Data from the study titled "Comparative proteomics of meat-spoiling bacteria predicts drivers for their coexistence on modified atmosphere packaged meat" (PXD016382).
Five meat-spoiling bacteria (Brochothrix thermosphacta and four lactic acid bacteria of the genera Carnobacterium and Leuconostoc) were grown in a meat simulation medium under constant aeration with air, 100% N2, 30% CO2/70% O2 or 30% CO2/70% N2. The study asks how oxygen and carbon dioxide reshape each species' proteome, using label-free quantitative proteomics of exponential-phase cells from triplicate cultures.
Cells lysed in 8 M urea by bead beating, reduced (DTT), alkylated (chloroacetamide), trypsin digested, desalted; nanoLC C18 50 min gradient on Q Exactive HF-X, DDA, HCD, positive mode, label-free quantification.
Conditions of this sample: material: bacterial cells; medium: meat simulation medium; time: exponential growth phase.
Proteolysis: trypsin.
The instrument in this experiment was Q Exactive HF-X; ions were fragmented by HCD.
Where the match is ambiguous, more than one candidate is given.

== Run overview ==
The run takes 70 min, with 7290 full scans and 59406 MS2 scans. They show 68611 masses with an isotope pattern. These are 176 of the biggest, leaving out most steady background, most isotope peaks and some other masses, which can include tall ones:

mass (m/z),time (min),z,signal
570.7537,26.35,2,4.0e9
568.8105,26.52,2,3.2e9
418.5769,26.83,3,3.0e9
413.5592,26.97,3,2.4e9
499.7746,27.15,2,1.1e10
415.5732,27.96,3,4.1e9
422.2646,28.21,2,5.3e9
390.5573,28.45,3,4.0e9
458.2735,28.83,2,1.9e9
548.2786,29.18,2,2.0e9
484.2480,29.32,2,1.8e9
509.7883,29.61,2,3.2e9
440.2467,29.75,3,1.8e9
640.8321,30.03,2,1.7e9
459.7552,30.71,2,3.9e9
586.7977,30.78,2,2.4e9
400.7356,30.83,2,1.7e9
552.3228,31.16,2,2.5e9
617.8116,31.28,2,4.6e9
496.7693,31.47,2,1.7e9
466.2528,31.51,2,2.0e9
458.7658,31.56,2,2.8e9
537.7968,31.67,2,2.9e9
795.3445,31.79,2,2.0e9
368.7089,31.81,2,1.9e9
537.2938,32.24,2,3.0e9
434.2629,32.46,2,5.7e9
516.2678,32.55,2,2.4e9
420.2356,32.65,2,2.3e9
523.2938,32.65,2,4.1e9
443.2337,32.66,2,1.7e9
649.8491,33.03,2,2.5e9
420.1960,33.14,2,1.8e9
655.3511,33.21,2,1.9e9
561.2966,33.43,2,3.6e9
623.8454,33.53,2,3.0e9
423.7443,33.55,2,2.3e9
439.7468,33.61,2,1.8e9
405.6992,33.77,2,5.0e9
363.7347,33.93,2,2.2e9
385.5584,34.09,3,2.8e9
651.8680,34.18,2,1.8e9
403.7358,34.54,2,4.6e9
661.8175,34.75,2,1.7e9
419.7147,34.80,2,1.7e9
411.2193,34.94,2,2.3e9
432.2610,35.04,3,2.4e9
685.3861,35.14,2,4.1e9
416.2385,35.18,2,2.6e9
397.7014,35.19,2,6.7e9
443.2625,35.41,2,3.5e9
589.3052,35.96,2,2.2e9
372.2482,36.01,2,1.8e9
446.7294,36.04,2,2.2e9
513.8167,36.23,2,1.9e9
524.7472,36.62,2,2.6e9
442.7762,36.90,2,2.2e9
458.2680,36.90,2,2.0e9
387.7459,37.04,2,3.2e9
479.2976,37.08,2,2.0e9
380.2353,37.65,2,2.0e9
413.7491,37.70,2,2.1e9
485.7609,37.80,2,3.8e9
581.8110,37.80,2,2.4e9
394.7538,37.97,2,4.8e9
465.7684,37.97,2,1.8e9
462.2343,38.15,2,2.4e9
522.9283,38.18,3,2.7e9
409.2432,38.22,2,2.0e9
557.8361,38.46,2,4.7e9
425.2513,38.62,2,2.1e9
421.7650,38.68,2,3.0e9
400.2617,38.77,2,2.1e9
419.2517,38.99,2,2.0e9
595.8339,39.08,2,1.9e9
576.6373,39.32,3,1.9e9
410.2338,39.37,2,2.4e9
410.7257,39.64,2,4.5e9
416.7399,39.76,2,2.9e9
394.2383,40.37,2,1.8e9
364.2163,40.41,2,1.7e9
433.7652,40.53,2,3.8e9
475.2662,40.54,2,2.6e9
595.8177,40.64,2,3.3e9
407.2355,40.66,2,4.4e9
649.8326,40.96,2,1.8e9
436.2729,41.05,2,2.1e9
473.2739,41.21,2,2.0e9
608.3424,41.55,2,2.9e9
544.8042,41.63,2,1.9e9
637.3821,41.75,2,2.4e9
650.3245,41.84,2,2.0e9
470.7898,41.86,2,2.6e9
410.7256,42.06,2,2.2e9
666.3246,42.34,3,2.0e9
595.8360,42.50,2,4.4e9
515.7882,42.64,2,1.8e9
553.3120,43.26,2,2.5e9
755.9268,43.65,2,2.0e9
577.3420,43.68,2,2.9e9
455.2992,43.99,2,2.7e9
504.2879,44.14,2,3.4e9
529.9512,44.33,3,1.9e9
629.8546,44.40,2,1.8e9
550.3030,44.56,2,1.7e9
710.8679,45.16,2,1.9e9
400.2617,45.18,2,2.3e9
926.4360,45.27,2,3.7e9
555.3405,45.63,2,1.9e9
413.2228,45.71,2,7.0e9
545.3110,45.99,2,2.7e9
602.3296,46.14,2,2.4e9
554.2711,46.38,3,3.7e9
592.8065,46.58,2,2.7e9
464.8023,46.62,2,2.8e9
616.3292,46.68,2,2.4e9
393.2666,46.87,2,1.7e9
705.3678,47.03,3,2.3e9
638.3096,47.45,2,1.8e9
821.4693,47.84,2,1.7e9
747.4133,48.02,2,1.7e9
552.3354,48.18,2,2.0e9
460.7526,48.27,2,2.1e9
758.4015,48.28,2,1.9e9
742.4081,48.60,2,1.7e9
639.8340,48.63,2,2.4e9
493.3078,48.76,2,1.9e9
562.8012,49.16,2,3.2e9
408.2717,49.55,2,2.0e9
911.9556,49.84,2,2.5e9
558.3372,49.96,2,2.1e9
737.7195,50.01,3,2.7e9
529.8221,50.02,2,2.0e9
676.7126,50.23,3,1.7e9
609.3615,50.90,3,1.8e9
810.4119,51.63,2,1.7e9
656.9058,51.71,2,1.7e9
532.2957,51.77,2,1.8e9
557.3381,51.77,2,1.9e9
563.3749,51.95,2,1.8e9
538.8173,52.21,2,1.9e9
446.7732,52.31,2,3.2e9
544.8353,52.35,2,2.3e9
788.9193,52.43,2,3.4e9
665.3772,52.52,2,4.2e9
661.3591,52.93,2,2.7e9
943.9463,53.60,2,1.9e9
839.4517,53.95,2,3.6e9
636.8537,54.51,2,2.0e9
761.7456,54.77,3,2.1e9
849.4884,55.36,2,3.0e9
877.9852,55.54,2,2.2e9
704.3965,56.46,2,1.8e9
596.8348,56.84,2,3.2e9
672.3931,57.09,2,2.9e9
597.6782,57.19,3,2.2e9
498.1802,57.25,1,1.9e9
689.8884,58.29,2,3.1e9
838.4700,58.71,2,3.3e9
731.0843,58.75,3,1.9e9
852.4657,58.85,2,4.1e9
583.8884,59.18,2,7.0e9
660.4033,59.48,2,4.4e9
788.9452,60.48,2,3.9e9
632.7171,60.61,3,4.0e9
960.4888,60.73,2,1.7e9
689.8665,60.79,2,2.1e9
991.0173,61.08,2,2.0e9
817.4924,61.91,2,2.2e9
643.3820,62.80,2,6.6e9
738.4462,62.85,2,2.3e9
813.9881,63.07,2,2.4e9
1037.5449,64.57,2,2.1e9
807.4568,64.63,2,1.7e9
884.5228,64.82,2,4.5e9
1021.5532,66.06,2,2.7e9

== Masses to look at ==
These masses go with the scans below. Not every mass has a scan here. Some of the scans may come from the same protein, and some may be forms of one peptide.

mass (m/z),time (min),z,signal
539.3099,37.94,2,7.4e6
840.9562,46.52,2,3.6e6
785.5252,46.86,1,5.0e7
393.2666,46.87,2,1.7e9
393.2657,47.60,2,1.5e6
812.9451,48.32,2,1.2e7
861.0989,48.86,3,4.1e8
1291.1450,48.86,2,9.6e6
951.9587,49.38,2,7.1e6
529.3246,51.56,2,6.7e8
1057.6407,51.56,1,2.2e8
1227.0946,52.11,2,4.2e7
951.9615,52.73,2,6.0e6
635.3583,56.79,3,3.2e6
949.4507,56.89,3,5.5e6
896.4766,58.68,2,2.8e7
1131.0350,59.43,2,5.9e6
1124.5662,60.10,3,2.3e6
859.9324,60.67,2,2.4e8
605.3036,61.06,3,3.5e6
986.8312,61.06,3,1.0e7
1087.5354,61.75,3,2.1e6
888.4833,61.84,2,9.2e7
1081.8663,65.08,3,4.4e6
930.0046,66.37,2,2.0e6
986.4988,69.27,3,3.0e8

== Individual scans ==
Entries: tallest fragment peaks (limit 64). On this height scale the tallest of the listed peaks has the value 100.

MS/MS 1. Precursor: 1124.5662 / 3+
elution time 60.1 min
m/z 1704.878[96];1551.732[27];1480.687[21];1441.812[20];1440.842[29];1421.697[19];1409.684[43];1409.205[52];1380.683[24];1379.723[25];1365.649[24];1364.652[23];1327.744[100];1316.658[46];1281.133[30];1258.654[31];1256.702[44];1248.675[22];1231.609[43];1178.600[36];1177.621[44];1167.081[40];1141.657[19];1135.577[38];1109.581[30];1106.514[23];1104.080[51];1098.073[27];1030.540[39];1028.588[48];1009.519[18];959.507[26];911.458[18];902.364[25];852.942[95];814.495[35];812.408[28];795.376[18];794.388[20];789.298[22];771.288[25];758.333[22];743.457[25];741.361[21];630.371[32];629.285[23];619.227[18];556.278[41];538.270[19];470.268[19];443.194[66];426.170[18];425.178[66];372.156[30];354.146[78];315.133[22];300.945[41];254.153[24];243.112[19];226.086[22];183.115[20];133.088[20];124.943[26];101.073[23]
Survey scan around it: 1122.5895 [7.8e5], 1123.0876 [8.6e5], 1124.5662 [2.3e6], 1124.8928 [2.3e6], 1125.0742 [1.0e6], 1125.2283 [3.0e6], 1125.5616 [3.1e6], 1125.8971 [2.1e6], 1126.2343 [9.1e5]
Best candidate: ENQALGQAVENAEVDVPEVMIEQETEMLKK (probable, 90%)
Peak labels: Imm-Q 101.073, b2-18 226.086, int. ENA 315.133, b3-18 354.146, b3 372.156, b4-18 425.178, b4-17 426.170, b4 443.194, b5-18 538.270, b5 556.278, y5-18 630.371, b7 741.361, b8-18 794.388, b8-17 795.376, b8 812.408, y14^2 852.942, b9 911.458, y17^2 1009.519, y9 1135.577, y10 1248.675, y14 1704.878

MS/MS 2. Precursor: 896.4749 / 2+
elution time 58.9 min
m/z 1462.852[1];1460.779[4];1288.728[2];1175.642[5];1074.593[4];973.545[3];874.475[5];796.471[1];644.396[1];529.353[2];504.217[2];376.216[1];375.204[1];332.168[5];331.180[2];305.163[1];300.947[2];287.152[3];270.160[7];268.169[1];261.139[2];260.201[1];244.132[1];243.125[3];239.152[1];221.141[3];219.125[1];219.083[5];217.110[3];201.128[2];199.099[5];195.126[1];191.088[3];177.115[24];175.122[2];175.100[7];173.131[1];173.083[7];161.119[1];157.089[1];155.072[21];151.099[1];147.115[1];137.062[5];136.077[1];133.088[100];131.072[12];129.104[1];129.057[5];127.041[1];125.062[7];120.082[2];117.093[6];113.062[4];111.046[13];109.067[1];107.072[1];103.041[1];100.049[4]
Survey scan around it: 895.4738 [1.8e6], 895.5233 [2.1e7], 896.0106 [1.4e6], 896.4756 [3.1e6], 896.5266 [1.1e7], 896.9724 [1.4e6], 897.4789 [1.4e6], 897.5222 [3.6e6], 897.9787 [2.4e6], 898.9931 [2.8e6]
Best candidate: M(+15.99)ALGDLTTVTEDLQIR (probable, 90%)
Peak labels: y1 175.122, a2 191.088, b2 219.083, b3-64 268.169, b3 332.168, b5 504.217, y4 529.353, y7 874.475, y8 973.545, y9 1074.593, y10 1175.642, y11 1288.728, y13 1460.779

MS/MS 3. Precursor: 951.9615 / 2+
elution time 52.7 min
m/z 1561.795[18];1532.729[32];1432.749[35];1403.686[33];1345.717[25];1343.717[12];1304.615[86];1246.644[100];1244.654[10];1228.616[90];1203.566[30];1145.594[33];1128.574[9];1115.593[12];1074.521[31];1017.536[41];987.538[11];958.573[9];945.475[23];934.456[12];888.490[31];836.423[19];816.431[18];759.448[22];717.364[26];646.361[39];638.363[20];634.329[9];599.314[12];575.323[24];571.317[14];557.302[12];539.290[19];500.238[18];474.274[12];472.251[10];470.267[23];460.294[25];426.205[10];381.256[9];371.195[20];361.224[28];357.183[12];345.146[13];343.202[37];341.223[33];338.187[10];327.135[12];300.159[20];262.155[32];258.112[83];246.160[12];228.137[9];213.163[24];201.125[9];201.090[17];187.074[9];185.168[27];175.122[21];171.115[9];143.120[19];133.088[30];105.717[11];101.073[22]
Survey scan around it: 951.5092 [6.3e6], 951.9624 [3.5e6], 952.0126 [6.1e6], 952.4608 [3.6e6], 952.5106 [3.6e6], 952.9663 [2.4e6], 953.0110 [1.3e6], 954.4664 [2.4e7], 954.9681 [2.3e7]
Best candidate: AEGIEVTEEEVNEEVAR (secure, 99%)
Peak labels: y1 175.122, b2 201.090, y2 246.160, b3 258.112, int. EGI 300.159, a4 343.202, b4 371.195, y4 474.274, b5 500.238, a6 571.317, b6 599.314, y6 717.364, y7 816.431, y8 945.475, y9 1074.521, y10 1203.566, y11 1304.615, y12 1403.686, y13 1532.729
Apparently also in the isolation window: LVQESVTQEEIADVVSR, 2+, precursor 951.51. Ions: b2 213.163, y2 262.155, b3 341.223, y3 361.224, y4 460.294, b4 470.267, b5 557.302, y5 575.323, y6 646.361, y7 759.448, y8 888.490, y9 1017.536, y10 1145.594, y11 1246.644, y12 1345.717, y13 1432.749, y14 1561.795

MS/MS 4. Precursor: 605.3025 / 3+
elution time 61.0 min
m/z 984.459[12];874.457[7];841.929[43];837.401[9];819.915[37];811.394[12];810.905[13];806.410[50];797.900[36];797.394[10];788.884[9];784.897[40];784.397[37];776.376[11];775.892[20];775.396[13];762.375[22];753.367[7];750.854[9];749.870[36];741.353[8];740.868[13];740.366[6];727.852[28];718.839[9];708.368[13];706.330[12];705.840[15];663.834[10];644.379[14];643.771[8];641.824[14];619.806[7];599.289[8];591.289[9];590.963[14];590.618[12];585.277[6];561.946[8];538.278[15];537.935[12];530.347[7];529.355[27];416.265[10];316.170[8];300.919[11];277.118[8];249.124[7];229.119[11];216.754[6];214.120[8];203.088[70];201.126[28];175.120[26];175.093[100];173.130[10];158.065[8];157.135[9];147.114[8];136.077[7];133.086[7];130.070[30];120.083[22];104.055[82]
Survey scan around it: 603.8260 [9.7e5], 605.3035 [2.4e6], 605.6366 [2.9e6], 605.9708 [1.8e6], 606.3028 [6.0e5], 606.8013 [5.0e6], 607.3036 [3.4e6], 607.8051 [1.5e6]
Best candidate: MALGDLTTVTEDLQIR and a calcium ion in place of two protons (+37.947 Da), position not fixed by the fragments (probable, 90%)
Peak labels: Imm-M 104.055, int. TV-28 173.130, a2 175.093, y1 175.120, int. TV 201.126, b2 203.088, int. DL 229.119, b3 316.170, y3 416.265, y4 529.355, precursor-18^3 599.289, y5 644.379, y11^2 663.834, y13-18^2 740.868, y13-17^2 741.353, y13^2 749.870, y14-18^2 797.394, y14-17^2 797.900, y14^2 806.410, y15^2 841.929

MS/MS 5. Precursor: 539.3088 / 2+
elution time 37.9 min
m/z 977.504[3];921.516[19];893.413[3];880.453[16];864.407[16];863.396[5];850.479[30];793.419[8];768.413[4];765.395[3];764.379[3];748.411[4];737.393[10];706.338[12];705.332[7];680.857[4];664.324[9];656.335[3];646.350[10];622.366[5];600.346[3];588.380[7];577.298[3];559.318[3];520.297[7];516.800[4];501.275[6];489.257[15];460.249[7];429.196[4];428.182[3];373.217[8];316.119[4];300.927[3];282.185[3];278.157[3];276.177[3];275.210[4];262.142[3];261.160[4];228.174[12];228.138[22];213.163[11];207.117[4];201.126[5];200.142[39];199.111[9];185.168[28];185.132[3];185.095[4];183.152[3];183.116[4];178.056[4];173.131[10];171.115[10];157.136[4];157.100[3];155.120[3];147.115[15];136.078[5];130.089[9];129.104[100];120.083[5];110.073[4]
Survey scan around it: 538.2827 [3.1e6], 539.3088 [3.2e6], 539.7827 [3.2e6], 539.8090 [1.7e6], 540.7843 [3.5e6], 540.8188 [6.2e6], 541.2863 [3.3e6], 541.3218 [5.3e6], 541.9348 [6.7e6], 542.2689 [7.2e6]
Best candidate: (+57.02)-VALDEAFKK (probable, 85%)
Peak labels: Imm-F 120.083, a1 129.104, y1-17 130.089, y1 147.115, b1 157.100, int. AL-28 157.136, int. AL 185.132, a2 200.142, b2 228.138, y2 275.210, int. FK 276.177, int. DEA 316.119, y5 622.366, b6 656.335, y6 737.393, y7 850.479, y8 921.516

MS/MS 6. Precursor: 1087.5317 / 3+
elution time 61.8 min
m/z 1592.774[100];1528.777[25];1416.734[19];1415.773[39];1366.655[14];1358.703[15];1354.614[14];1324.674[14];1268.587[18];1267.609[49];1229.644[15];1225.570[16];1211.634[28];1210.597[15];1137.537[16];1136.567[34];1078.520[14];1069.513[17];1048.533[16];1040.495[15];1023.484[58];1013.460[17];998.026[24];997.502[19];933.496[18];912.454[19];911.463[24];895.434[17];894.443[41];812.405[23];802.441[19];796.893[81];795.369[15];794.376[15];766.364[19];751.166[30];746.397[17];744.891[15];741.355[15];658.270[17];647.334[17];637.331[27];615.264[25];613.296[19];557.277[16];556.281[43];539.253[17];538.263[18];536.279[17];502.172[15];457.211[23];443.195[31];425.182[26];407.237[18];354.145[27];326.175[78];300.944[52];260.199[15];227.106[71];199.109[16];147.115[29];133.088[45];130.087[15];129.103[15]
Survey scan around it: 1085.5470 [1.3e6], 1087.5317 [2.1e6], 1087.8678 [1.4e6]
Best candidate: ENQALGQAVENAEVDVPEVMIEQETEM(+15.99)LK at M+1 (favoured, 80%); alternatively ENQALGQAVEN(+0.98)AEVDVPEVMIEQETEM(+15.99)LK (outside chance, 15%)
The 1 Da shift has two readings: isotope or deamidation.
Peak labels for the first candidate: y1-18 129.103, y1-17 130.087, y1 147.115, int. PE-28 199.109, int. PE 227.106, y2 260.199, int. VPE 326.175, b3-18 354.145, y3 407.237, b4-18 425.182, b4 443.195, y4 536.279, b5-18 538.263, b5-17 539.253, b5 556.281, b6 613.296, y5 637.331, b7 741.355, y6 766.364, b8-18 794.376, b8-17 795.369, y13^2 796.893, b8 812.405, b9-17 894.443, y15-17^2 895.434, b9 911.463, y8 1023.484, b10 1040.495, y9 1136.567, b11-17 1137.537, b12 1225.570, y10 1267.609, b13 1354.614, y11 1366.655, y13-64 1528.777, y13 1592.774

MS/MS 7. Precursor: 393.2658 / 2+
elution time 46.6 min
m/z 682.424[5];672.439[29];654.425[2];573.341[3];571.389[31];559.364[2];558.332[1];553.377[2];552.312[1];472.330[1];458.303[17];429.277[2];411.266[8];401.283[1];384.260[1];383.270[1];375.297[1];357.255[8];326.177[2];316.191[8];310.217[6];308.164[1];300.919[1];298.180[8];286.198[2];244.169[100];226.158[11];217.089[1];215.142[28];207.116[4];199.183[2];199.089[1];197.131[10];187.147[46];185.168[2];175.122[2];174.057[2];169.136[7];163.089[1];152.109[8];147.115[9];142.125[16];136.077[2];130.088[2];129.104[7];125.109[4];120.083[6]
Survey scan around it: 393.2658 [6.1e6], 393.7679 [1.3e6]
Best candidate: LTITIPK (secure, 99%)
Peak labels: y1-18 129.104, y1-17 130.088, y1 147.115, a2 187.147, b2-18 197.131, b2 215.142, y2-18 226.158, y2 244.169, y5^2 286.198, int. TIT-18 298.180, b3-18 310.217, int. TIT 316.191, y3 357.255, precursor-18^2 384.260, a4 401.283, b4-18 411.266, b4 429.277, y4 458.303, y5-18 553.377, y5 571.389, y6-18 654.425, y6 672.439

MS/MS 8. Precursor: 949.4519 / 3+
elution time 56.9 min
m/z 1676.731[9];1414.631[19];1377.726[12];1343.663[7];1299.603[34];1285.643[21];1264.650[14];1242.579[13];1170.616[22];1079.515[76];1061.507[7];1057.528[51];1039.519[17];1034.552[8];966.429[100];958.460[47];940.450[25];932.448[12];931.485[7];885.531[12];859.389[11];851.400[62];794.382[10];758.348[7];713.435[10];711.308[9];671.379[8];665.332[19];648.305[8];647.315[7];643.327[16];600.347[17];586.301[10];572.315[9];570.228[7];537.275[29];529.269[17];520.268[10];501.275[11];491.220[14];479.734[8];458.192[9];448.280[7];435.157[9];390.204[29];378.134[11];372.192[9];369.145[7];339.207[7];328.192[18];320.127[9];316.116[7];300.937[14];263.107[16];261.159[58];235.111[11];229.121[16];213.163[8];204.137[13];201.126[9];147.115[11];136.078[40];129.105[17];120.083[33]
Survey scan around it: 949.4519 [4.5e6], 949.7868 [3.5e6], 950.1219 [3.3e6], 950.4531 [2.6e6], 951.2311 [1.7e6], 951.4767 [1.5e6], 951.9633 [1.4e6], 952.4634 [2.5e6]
Best candidate: EDAAAKGDTVVIDFDGYLDGEQFEGGK (secure, 99%)
Peak labels: Imm-F 120.083, y1-18 129.105, Imm-Y 136.078, y1 147.115, int. TV 201.126, y2 204.137, int. VI 213.163, int. ID 229.121, int. DF-28 235.111, y3 261.159, int. DF 263.107, b3 316.116, int. FDG 320.127, int. VID 328.192, b4-18 369.145, y4-18 372.192, int. DFD 378.134, y4 390.204, int. DFDG 435.157, b5 458.192, b10^2 479.734, int. IDFD 491.220, b11-18^2 520.268, b11^2 529.269, y5 537.275, b13^2 643.327, y6-17 648.305, y6 665.332, b8 758.348, y7 794.382, y8 851.400, b9 859.389, b18-17^2 932.448, b10-18 940.450, b10 958.460, y9 966.429, b11-18 1039.519, b11 1057.528, y10-18 1061.507, y10 1079.515, b12 1170.616, y11 1242.579, b13 1285.643, y12 1299.603, y13 1414.631, y15 1676.731

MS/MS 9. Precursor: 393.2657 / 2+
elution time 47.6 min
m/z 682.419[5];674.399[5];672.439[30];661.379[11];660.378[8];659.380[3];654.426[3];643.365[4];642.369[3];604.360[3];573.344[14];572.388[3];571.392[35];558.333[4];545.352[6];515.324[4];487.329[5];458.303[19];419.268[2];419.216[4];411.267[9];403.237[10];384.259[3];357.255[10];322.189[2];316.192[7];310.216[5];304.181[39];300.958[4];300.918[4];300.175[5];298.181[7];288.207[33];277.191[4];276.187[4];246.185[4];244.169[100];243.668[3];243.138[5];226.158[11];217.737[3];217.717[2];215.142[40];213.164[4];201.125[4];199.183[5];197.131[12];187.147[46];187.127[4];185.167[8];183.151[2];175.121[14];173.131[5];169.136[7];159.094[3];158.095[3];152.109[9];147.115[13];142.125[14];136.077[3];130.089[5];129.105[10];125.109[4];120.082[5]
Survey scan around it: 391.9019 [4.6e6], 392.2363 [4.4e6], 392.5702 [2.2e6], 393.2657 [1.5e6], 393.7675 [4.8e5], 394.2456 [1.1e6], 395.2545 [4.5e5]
The same precursor as scan 7. Shared peaks include scan 7's b2, y1, y2, y3, y4, y5 and y6.
Best candidate: LTITIPK (secure, 99%)
Peak labels: y1-18 129.105, y1-17 130.089, y1 147.115, a2 187.147, b2-18 197.131, b2 215.142, y2-18 226.158, y2 244.169, y5-18^2 277.191, int. TIT-18 298.181, b3-18 310.216, int. TIT 316.192, y3 357.255, precursor-18^2 384.259, b4-18 411.267, y4 458.303, y5 571.392, y6-18 654.426, y6 672.439

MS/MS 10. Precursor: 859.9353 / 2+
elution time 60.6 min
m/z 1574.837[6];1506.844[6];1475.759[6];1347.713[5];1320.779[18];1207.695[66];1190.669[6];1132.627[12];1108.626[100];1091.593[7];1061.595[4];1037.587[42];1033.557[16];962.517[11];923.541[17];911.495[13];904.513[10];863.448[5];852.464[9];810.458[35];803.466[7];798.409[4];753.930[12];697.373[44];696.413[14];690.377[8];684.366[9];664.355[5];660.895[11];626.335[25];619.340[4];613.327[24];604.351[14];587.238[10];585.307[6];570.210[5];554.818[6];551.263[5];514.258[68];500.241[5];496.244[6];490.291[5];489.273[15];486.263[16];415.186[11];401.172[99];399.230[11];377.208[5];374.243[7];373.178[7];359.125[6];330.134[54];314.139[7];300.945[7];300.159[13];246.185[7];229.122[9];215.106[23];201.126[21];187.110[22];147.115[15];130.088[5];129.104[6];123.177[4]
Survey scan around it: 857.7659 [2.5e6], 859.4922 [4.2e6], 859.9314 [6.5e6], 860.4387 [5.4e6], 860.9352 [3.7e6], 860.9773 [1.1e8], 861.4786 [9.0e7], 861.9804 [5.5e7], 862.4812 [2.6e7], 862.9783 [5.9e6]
Best candidate: DIDNEVETLAELTEK (probable, 90%)
Peak labels: y1-18 129.104, y1-17 130.088, y1 147.115, a2 201.126, b2 229.122, y3 377.208, y4 490.291, b5-17 570.210, b5 587.238, y5 619.340, y6 690.377, y7 803.466, y8 904.513, y9 1033.557, y10 1132.627

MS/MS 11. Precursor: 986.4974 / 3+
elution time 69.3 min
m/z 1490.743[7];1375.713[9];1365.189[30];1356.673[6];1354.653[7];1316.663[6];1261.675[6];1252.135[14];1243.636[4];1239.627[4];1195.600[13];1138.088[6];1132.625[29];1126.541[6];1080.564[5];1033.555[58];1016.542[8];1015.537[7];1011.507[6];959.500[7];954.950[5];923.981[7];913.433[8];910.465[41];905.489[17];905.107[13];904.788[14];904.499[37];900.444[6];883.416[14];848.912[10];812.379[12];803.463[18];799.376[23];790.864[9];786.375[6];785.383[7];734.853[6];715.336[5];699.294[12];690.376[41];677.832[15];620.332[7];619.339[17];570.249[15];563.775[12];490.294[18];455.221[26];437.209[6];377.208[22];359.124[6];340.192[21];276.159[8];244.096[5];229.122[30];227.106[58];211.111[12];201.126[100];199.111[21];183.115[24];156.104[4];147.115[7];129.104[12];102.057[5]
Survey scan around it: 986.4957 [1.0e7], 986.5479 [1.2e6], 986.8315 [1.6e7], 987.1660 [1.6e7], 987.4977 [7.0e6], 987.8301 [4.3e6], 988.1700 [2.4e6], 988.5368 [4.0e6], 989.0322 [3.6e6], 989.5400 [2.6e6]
Relative to scan 10, the neutral mass is about 1238.61 Da heavier. The peaks in common include scan 10's y1, y3, y4, y5, y6, y7, y9 and y10.
Best candidate: EVPELDDELAKDIDNEVETLAELTEK (secure, 99%)
Peak labels: a1 102.057, y1-18 129.104, y1 147.115, int. PE-28 199.111, a2 201.126, b2-18 211.111, int. PE 227.106, b2 229.122, int. NE 244.096, y2 276.159, int. PEL 340.192, int. DNE 359.124, y3 377.208, b4-18 437.209, b4 455.221, y4 490.294, int. PELDD 570.249, y5 619.339, b12^2 677.832, y6 690.376, int. PELDDE 699.294, y7 803.463, b15^2 848.912, y24^3 910.465, b16^2 913.433, y16^2 923.981, y17^2 959.500, y9-18 1015.537, y9-18+i 1016.542, y9 1033.555, y19^2 1080.564, y10 1132.625, y20^2 1138.088, y21^2 1195.600, b11 1239.627, y22^2 1252.135, y11 1261.675, y23^2 1316.663, b12 1354.653, y24-17^2 1356.673, y24^2 1365.189, y12 1375.713, y13 1490.743

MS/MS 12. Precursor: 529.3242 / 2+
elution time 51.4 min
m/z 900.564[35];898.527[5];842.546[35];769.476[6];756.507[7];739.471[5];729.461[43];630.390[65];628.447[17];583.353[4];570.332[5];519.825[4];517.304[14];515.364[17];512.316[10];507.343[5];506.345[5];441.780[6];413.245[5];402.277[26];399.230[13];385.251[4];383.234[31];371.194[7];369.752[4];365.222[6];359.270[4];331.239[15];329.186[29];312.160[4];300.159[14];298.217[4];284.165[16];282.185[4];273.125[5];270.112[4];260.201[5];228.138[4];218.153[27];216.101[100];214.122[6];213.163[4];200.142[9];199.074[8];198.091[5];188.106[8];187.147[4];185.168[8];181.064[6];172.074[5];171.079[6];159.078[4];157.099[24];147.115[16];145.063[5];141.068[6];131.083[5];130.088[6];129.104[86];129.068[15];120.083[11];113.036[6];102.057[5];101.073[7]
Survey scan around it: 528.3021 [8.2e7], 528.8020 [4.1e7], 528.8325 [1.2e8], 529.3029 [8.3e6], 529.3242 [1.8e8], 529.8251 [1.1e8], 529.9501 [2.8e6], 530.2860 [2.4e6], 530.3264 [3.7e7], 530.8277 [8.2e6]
Best candidate: TNLVLDAIAK (secure, 99%)
Peak labels: y1-18 129.104, y1-17 130.088, y1 147.115, int. LV-28 185.168, a2 188.106, b2-18 198.091, b2-17 199.074, y2-18 200.142, int. LV 213.163, b2 216.101, y2 218.153, int. NL 228.138, int. LDA 300.159, b3-17 312.160, b3 329.186, y3 331.239, y4-17 385.251, int. VLDA 399.230, y4 402.277, int. LDAI 413.245, y5 517.304, y6 630.390, y7 729.461, y8 842.546

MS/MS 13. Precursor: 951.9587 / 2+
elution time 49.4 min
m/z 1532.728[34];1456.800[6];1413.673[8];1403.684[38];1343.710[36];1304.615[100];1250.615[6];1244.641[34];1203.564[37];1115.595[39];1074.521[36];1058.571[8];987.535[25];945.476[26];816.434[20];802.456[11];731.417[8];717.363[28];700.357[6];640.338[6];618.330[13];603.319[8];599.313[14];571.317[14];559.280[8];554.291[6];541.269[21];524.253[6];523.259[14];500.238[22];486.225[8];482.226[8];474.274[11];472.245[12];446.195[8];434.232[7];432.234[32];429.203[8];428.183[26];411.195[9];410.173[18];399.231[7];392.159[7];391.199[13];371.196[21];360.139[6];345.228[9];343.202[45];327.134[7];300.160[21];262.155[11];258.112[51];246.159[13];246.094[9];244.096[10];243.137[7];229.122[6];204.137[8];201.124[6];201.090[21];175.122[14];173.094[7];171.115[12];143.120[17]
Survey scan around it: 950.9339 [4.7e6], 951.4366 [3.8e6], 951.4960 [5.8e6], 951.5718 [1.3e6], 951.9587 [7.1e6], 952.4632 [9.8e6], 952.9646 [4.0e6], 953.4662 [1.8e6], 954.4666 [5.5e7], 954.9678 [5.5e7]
Same precursor as scan 3, but 3 min earlier. Shared peaks include scan 3's y6, y7, y8, y9, y10, y11, y12 and y13.
Best candidate: AEGIEVTEEEVNEEVAR (probable, 90%)
Peak labels: int. GI-28 143.120, int. GI 171.115, a2 173.094, y1 175.122, b2 201.090, int. VT 201.124, int. EV 229.122, int. IE 243.137, y2 246.159, b3 258.112, int. EGI 300.160, a4 343.202, y3 345.228, b4 371.196, int. GIEV 399.231, int. EGIE 429.203, a5 472.245, y4 474.274, b5-18 482.226, b5 500.238, a6 571.317, b6 599.313, y5 603.319, b7 700.357, y6 717.363, y7 816.434, y8 945.476, y9 1074.521, y10 1203.564, y11 1304.615, y12 1403.684, y13 1532.728
Apparently also in the isolation window: ENTTIVEGAGQALNIESR, 2+, precursor 951.50. Ions: b2 244.096, y2 262.155, y3 391.199, b4 446.195, b5 559.280, y5 618.330, y6 731.417, y7 802.456, y9 987.535, y10 1058.571, y11 1115.595, y12 1244.641, y13 1343.710, y14 1456.800

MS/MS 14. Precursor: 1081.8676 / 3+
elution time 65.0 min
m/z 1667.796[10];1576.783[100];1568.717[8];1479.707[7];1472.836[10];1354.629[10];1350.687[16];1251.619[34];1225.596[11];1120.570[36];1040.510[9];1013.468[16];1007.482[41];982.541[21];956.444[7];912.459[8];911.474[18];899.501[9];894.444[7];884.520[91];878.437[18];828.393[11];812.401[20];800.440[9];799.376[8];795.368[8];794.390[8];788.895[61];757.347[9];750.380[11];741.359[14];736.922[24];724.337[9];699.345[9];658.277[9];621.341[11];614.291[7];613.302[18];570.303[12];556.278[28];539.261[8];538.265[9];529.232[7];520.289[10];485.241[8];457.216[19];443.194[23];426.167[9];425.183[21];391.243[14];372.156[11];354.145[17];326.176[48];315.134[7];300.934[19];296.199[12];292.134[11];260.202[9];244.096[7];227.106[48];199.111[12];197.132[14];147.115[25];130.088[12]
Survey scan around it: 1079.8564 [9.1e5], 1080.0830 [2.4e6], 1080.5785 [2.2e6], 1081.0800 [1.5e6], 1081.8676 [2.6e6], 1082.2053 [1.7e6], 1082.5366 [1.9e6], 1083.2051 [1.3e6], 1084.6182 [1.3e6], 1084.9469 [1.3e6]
Against scan 1, this peptide measures about 128.10 Da lighter. Shared peaks include scan 1's b3, b4, b5, b7, b8 and b9. Moved by the same mass, divided by the ion's charge: that scan's y9 to 1007.482 (y8 here), y10 to 1120.570 (y9 here), y14 to 1576.783 (y13 here), y14^2 to 788.895 (y13^2 here).
Best candidate: ENQALGQAVENAEVDVPEVMIEQETEMLK (secure, 99%)
Peak labels: y1-17 130.088, y1 147.115, int. VP 197.132, int. PE-28 199.111, int. PE 227.106, b2 244.096, y2 260.202, int. ENA 315.134, int. VPE 326.176, b3-18 354.145, b3 372.156, y3 391.243, b4-18 425.183, b4-17 426.167, b4 443.194, int. PEVM 457.216, y4 520.289, b5-18 538.265, b5-17 539.261, b5 556.278, int. PEVMI 570.303, b6 613.302, y5 621.341, int. PEVMIE 699.345, b7-17 724.337, b7 741.359, y6 750.380, y13^2 788.895, b8-18 794.390, b8-17 795.368, b8 812.401, y7 878.437, b9-17 894.444, b9 911.474, y8 1007.482, b10 1040.510, y9 1120.570, b12 1225.596, y10 1251.619, y11 1350.687, b13 1354.629, y12 1479.707, b15 1568.717, y13 1576.783, b16 1667.796

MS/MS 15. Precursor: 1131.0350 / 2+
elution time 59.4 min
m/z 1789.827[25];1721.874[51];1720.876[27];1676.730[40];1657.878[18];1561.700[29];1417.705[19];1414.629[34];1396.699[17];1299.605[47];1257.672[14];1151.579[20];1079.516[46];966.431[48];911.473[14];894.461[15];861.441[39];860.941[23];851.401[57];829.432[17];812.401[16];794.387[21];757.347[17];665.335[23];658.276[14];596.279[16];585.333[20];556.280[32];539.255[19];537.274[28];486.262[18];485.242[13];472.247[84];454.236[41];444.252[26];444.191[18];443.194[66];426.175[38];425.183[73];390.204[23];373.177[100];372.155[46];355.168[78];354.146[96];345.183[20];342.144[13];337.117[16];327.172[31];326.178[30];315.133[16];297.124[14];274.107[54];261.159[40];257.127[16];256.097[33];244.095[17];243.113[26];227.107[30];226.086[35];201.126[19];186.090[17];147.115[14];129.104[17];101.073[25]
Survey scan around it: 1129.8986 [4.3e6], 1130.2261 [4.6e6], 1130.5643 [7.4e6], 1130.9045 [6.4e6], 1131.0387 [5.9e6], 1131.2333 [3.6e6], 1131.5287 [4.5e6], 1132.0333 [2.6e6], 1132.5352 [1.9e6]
Compared with scan 8, this peptide measures about 585.28 Da lighter. The peaks in common include that scan's y6, y7, y8, y9, y10, y12, y13 and y15. Moved by the same mass: scan 8's b9 to 274.107 (b3 here), b10 to 373.177 (b4 here), b11 to 472.247 (b5 here), b12 to 585.333 (b6 here).
Best candidate: GDTVVIDFDGYLDGEQFEGGK (secure, 99%)
Peak labels: Imm-Q 101.073, y1-18 129.104, y1 147.115, int. TV 201.126, b3-18 256.097, y3 261.159, b3 274.107, int. GEQ-18 297.124, int. GEQ 315.133, a4 345.183, b4-18 355.168, b4 373.177, y4 390.204, a5 444.252, b5-18 454.236, b5 472.247, y5 537.274, b6 585.333, y6 665.335, y7 794.387, y8 851.401, y9 966.431, y10 1079.516, y12 1299.605, y13 1414.629, y14 1561.700, y15 1676.730, y16 1789.827
Apparently also in the isolation window: ENQALGQAVENAEVDVPEVMIEQETEM(+15.99)LKK, 3+, precursor 1129.89. Ions: b2 244.095, b3 372.155, b4 443.194, b5 556.280, b8 812.401, b9 911.473, y9 1151.579, y14 1720.876

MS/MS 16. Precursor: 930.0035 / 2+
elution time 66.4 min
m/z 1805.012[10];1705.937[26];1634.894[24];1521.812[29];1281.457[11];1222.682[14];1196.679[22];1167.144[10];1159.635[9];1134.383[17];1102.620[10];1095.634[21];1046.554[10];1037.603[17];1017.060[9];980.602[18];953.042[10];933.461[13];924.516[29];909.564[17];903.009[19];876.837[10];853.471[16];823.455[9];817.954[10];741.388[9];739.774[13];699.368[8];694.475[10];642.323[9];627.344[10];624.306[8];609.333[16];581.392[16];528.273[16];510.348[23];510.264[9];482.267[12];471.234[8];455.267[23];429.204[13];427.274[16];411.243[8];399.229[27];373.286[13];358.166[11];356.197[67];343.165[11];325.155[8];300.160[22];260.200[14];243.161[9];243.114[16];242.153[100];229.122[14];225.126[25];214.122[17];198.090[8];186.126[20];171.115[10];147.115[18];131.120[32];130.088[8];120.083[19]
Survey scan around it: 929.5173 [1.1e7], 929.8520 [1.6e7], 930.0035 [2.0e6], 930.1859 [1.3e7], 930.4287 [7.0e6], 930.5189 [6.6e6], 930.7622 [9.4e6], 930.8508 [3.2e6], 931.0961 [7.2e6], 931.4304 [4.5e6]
Best candidate: unidentified

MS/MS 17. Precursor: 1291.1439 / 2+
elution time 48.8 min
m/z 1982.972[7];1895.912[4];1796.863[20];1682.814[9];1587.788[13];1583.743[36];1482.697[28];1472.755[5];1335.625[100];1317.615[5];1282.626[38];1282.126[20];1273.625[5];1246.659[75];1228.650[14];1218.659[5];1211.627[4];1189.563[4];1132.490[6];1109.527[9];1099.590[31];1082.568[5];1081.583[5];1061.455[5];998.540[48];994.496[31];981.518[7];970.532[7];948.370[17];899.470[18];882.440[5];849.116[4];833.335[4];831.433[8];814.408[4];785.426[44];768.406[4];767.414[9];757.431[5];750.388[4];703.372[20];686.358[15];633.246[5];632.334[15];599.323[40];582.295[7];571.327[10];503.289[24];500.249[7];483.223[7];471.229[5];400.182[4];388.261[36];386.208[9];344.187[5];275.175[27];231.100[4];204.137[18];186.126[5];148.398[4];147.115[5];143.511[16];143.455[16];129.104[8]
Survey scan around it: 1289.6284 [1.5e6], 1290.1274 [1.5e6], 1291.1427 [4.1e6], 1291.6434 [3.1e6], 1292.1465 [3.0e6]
Best candidate: KAGENVSVNVTFPEDYQAEDLAGK (secure, 99%)
Peak labels: y1-18 129.104, y1 147.115, y2-18 186.126, y2 204.137, y3 275.175, b4 386.208, y4 388.261, b5-17 483.223, b5 500.249, y5 503.289, a6 571.327, b6-17 582.295, b6 599.323, y6 632.334, b7 686.358, y7 703.372, a8 757.431, b8-18 767.414, b8-17 768.406, b8 785.426, y8-17 814.408, y8 831.433, b9-17 882.440, b9 899.470, b10-17 981.518, y9 994.496, b10 998.540, b11-18 1081.583, b11-17 1082.568, b11 1099.590, y10 1109.527, a12 1218.659, b12-18 1228.650, b12 1246.659, precursor-18^2 1282.126, precursor-17^2 1282.626, y12-18 1317.615, y12 1335.625, b14 1472.755, y13 1482.697, y14 1583.743, b15 1587.788, y15 1682.814, y16 1796.863, y17 1895.912, y18 1982.972

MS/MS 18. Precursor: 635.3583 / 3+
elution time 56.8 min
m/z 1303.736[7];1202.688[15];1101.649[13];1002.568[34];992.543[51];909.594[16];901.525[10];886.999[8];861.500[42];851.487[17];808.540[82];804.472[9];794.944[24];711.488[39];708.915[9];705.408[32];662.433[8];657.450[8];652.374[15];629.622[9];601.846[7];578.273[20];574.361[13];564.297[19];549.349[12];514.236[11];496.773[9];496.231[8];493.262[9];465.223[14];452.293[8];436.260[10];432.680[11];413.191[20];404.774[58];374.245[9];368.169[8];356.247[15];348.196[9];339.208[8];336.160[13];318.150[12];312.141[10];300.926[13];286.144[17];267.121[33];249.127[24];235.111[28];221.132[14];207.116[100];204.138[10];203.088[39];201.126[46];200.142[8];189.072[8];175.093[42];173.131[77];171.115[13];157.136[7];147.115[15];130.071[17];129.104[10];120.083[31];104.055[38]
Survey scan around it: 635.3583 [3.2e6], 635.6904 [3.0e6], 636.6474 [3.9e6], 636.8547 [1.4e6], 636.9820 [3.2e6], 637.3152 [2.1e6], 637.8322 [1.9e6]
Against scan 4, this peptide measures about 90.17 Da heavier. The peaks in common include that scan's b2. Shifted by that mass, divided by the ion's charge: that scan's y11^2 to 708.915 (y12^2 here), y13^2 to 794.944 (y14^2 here), y14^2 to 851.487 (y15^2 here), y15^2 to 886.999 (y16^2 here).
Best candidate: MALGDLTTVTEDLQIRK (probable, 90%)
Peak labels: Imm-M 104.055, y1-18 129.104, y1 147.115, a2 175.093, y3-17^2 200.142, b2 203.088, int. LGD 286.144, y10^2 601.846, y11^2 652.374, y5 657.450, y12^2 708.915, y14^2 794.944, y15^2 851.487, y16^2 886.999, y7 901.525, y8 1002.568, y9 1101.649, y10 1202.688, y11 1303.736

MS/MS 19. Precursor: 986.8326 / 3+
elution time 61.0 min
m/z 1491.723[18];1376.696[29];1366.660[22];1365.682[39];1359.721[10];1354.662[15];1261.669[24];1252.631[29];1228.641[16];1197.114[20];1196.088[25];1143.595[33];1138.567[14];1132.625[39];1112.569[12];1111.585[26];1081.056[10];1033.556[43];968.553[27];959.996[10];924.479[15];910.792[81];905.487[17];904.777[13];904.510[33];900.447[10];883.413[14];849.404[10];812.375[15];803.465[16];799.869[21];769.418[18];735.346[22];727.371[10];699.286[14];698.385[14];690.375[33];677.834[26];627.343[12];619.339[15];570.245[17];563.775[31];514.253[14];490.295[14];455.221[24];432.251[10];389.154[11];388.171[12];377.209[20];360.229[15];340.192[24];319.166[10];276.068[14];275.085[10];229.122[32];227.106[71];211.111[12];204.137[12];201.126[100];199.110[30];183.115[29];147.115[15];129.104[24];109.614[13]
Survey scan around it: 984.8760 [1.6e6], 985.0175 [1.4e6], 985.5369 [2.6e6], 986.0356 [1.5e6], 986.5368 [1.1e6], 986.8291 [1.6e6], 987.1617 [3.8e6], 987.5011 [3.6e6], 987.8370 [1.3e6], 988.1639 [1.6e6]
Relative to scan 11, the neutral mass is about 1.01 Da heavier. The peaks in common include scan 11's y3, y4, y5, y6, y7, y9, y10 and y11. Moved by the same mass, divided by the ion's charge: scan 11's b15^2 to 849.404, y12 to 1376.696, y13 to 1491.723, y16^2 to 924.479, y17^2 to 959.996.
Best candidate: EVPELDDELAKDIDN(+0.98)EVETLAELTEK (secure, 98%)
Peak labels: y1-18 129.104, y1 147.115, int. PE-28 199.110, a2 201.126, b2-18 211.111, int. PE 227.106, b2 229.122, int. PEL 340.192, y3 377.209, b4 455.221, y4 490.295, int. PELDD 570.245, y5 619.339, b12^2 677.834, y6 690.375, y7 803.465, b15^2 849.404, y8 904.510, y24^3 910.792, y16^2 924.479, y17^2 959.996, y9 1033.556, y19^2 1081.056, y10 1132.625, y20^2 1138.567, y21^2 1196.088, y22^2 1252.631, y11 1261.669, b12 1354.662, y24^2 1365.682, y12 1376.696, y13 1491.723

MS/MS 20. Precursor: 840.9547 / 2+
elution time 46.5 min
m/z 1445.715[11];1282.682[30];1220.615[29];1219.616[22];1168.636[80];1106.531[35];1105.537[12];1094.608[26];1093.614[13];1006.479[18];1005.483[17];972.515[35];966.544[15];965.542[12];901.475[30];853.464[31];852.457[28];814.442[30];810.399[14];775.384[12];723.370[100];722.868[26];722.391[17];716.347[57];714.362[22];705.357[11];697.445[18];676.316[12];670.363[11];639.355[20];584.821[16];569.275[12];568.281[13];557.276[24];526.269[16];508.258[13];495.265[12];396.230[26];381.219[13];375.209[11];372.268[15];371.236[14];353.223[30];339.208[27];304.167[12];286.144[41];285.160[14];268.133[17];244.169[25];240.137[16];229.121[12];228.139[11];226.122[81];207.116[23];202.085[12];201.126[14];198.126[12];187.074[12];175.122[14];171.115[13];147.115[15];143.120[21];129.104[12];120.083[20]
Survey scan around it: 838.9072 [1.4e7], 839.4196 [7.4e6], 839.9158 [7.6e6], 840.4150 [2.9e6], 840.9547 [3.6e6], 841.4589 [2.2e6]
Best candidate: EVGINPVASPNVDIEK (secure, 99%)
Peak labels: y1-18 129.104, y1 147.115, a2 201.126, b2 229.121, b3-18 268.133, int. GIN 285.160, b3 286.144, y3-18 371.236, b4-18 381.219, b5-18 495.265, y11^2 584.821, y7 814.442, y8 901.475, y9 972.515, y11 1168.636, y12 1282.682

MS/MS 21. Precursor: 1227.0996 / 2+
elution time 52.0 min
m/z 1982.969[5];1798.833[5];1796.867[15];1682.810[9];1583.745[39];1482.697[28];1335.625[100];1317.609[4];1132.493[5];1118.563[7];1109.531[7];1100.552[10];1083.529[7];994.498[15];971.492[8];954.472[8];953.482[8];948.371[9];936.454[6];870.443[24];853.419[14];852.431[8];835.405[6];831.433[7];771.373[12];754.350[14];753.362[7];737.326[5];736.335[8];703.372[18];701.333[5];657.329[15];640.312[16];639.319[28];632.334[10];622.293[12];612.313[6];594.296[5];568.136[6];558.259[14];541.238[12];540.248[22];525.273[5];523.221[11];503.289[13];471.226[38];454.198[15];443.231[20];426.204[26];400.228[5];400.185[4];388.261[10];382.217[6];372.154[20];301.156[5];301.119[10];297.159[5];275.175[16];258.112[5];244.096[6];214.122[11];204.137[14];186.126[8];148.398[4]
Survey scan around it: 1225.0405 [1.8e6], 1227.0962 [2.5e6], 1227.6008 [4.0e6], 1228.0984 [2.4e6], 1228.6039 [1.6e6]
Against scan 17, this peptide measures about 128.09 Da lighter. The peaks in common include scan 17's y9, y10, y12, y13, y14, y15, y16 and y18. Moved by the same mass: that scan's b4 to 258.112 (b3 here), b5 to 372.154 (b4 here), b6 to 471.226 (b5 here), b7 to 558.259 (b6 here), b8 to 657.329 (b7 here).
Best candidate: AGENVSVNVTFPEDYQAEDLAGK (secure, 99%)
Peak labels: y2-18 186.126, y2 204.137, int. NV 214.122, int. EN 244.096, b3 258.112, y3 275.175, int. GEN 301.119, int. NVS 301.156, b4 372.154, y4 388.261, int. GENV 400.185, int. NVSV 400.228, a5 443.231, b5-17 454.198, b5 471.226, y5 503.289, b6-18 540.248, b6-17 541.238, b6 558.259, y6 632.334, b7-18 639.319, b7 657.329, y7 703.372, b8-18 753.362, b8-17 754.350, b8 771.373, y8 831.433, b9-18 852.431, b9-17 853.419, b9 870.443, b10-18 953.482, b10-17 954.472, b10 971.492, y9 994.498, b11-18 1100.552, y10 1109.531, b11 1118.563, y12-18 1317.609, y12 1335.625, y13 1482.697, y14 1583.745, y15 1682.810, y16 1796.867, y18 1982.969

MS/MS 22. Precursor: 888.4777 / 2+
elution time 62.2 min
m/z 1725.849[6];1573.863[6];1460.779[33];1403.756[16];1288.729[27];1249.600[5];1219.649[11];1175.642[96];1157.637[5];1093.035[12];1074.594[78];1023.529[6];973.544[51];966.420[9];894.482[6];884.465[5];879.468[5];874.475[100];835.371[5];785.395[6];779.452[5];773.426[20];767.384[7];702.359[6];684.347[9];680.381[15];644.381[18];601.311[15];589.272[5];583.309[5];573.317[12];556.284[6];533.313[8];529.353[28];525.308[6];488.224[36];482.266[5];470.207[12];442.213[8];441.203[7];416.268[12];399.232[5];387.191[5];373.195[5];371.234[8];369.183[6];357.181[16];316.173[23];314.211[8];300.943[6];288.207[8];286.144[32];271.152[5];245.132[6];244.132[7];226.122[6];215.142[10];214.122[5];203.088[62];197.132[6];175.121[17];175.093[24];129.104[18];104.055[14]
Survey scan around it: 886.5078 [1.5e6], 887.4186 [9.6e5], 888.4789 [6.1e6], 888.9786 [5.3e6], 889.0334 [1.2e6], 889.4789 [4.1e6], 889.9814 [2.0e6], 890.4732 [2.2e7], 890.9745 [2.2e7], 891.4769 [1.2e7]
Relative to scan 2, the neutral mass is about 15.99 Da lighter. Recurring here: that scan's y1, y4, y7, y8, y9, y10, y11 and y13. Moved by the same mass: that scan's b2 to 203.088, b3 to 316.173, b5 to 488.224.
Best candidate: MALGDLTTVTEDLQIR (secure, 99%)
Peak labels: Imm-M 104.055, a2 175.093, y1 175.121, int. LT-18 197.132, b2 203.088, int. LT 215.142, int. LGD 286.144, y2 288.207, b3 316.173, int. DLQ 357.181, b4 373.195, int. GDLT 387.191, int. LGDL 399.232, y3 416.268, b5 488.224, y4 529.353, a6 573.317, b6 601.311, y5 644.381, b7-18 684.347, b7 702.359, y6 773.426, b8-18 785.395, y7 874.475, precursor-18^2 879.468, b9-18 884.465, y8 973.544, y9 1074.594, y10-18 1157.637, y10 1175.642, y11 1288.729, y12 1403.756, y13 1460.779, y14 1573.863

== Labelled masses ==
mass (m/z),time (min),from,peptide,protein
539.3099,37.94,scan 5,(+57.02)-VALDEAFKK,tig
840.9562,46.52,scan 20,EVGINPVASPNVDIEK,tig
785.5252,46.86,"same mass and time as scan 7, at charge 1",LTITIPK,tig
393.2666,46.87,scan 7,LTITIPK,tig
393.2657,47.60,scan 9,LTITIPK,tig
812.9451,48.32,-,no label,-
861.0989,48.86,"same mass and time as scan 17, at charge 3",KAGENVSVNVTFPEDYQAEDLAGK,tig
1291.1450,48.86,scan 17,KAGENVSVNVTFPEDYQAEDLAGK,tig
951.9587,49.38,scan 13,AEGIEVTEEEVNEEVAR,tig
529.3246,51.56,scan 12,TNLVLDAIAK,tig
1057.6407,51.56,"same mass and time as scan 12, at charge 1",TNLVLDAIAK,tig
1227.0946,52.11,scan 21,AGENVSVNVTFPEDYQAEDLAGK,tig
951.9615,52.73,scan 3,AEGIEVTEEEVNEEVAR,tig
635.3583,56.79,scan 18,MALGDLTTVTEDLQIRK,tig
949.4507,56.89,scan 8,EDAAAKGDTVVIDFDGYLDGEQFEGGK,tig
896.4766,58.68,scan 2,M(+15.99)ALGDLTTVTEDLQIR,tig
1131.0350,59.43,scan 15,GDTVVIDFDGYLDGEQFEGGK,tig
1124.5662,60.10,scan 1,ENQALGQAVENAEVDVPEVMIEQETEMLKK,tig
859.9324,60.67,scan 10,DIDNEVETLAELTEK,tig
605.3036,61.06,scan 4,"MALGDLTTVTEDLQIR and a calcium ion in place of two protons (+37.947 Da), position not fixed by the fragments",tig
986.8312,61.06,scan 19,EVPELDDELAKDIDN(+0.98)EVETLAELTEK,tig
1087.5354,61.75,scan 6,ENQALGQAVENAEVDVPEVMIEQETEM(+15.99)LK at M+1 (uncertain),tig
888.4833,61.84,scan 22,MALGDLTTVTEDLQIR,tig
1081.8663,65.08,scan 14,ENQALGQAVENAEVDVPEVMIEQETEMLK,tig
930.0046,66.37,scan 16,no label,-
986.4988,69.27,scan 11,EVPELDDELAKDIDNEVETLAELTEK,tig

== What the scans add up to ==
- Scans 1, 2, 3, 4, 5, 6, 7, 8, 9, 10, 11, 12, 13, 14, 15, 17, 18, 19, 20, 21 and 22: 15 peptides of Trigger factor (tig, A0A1D2L5E3). These scans cover residues 15-21, 26-34, 82-97, 156-182, 207-230, 245-270, 288-317, 358-384 and 398-414 of its 426 residues.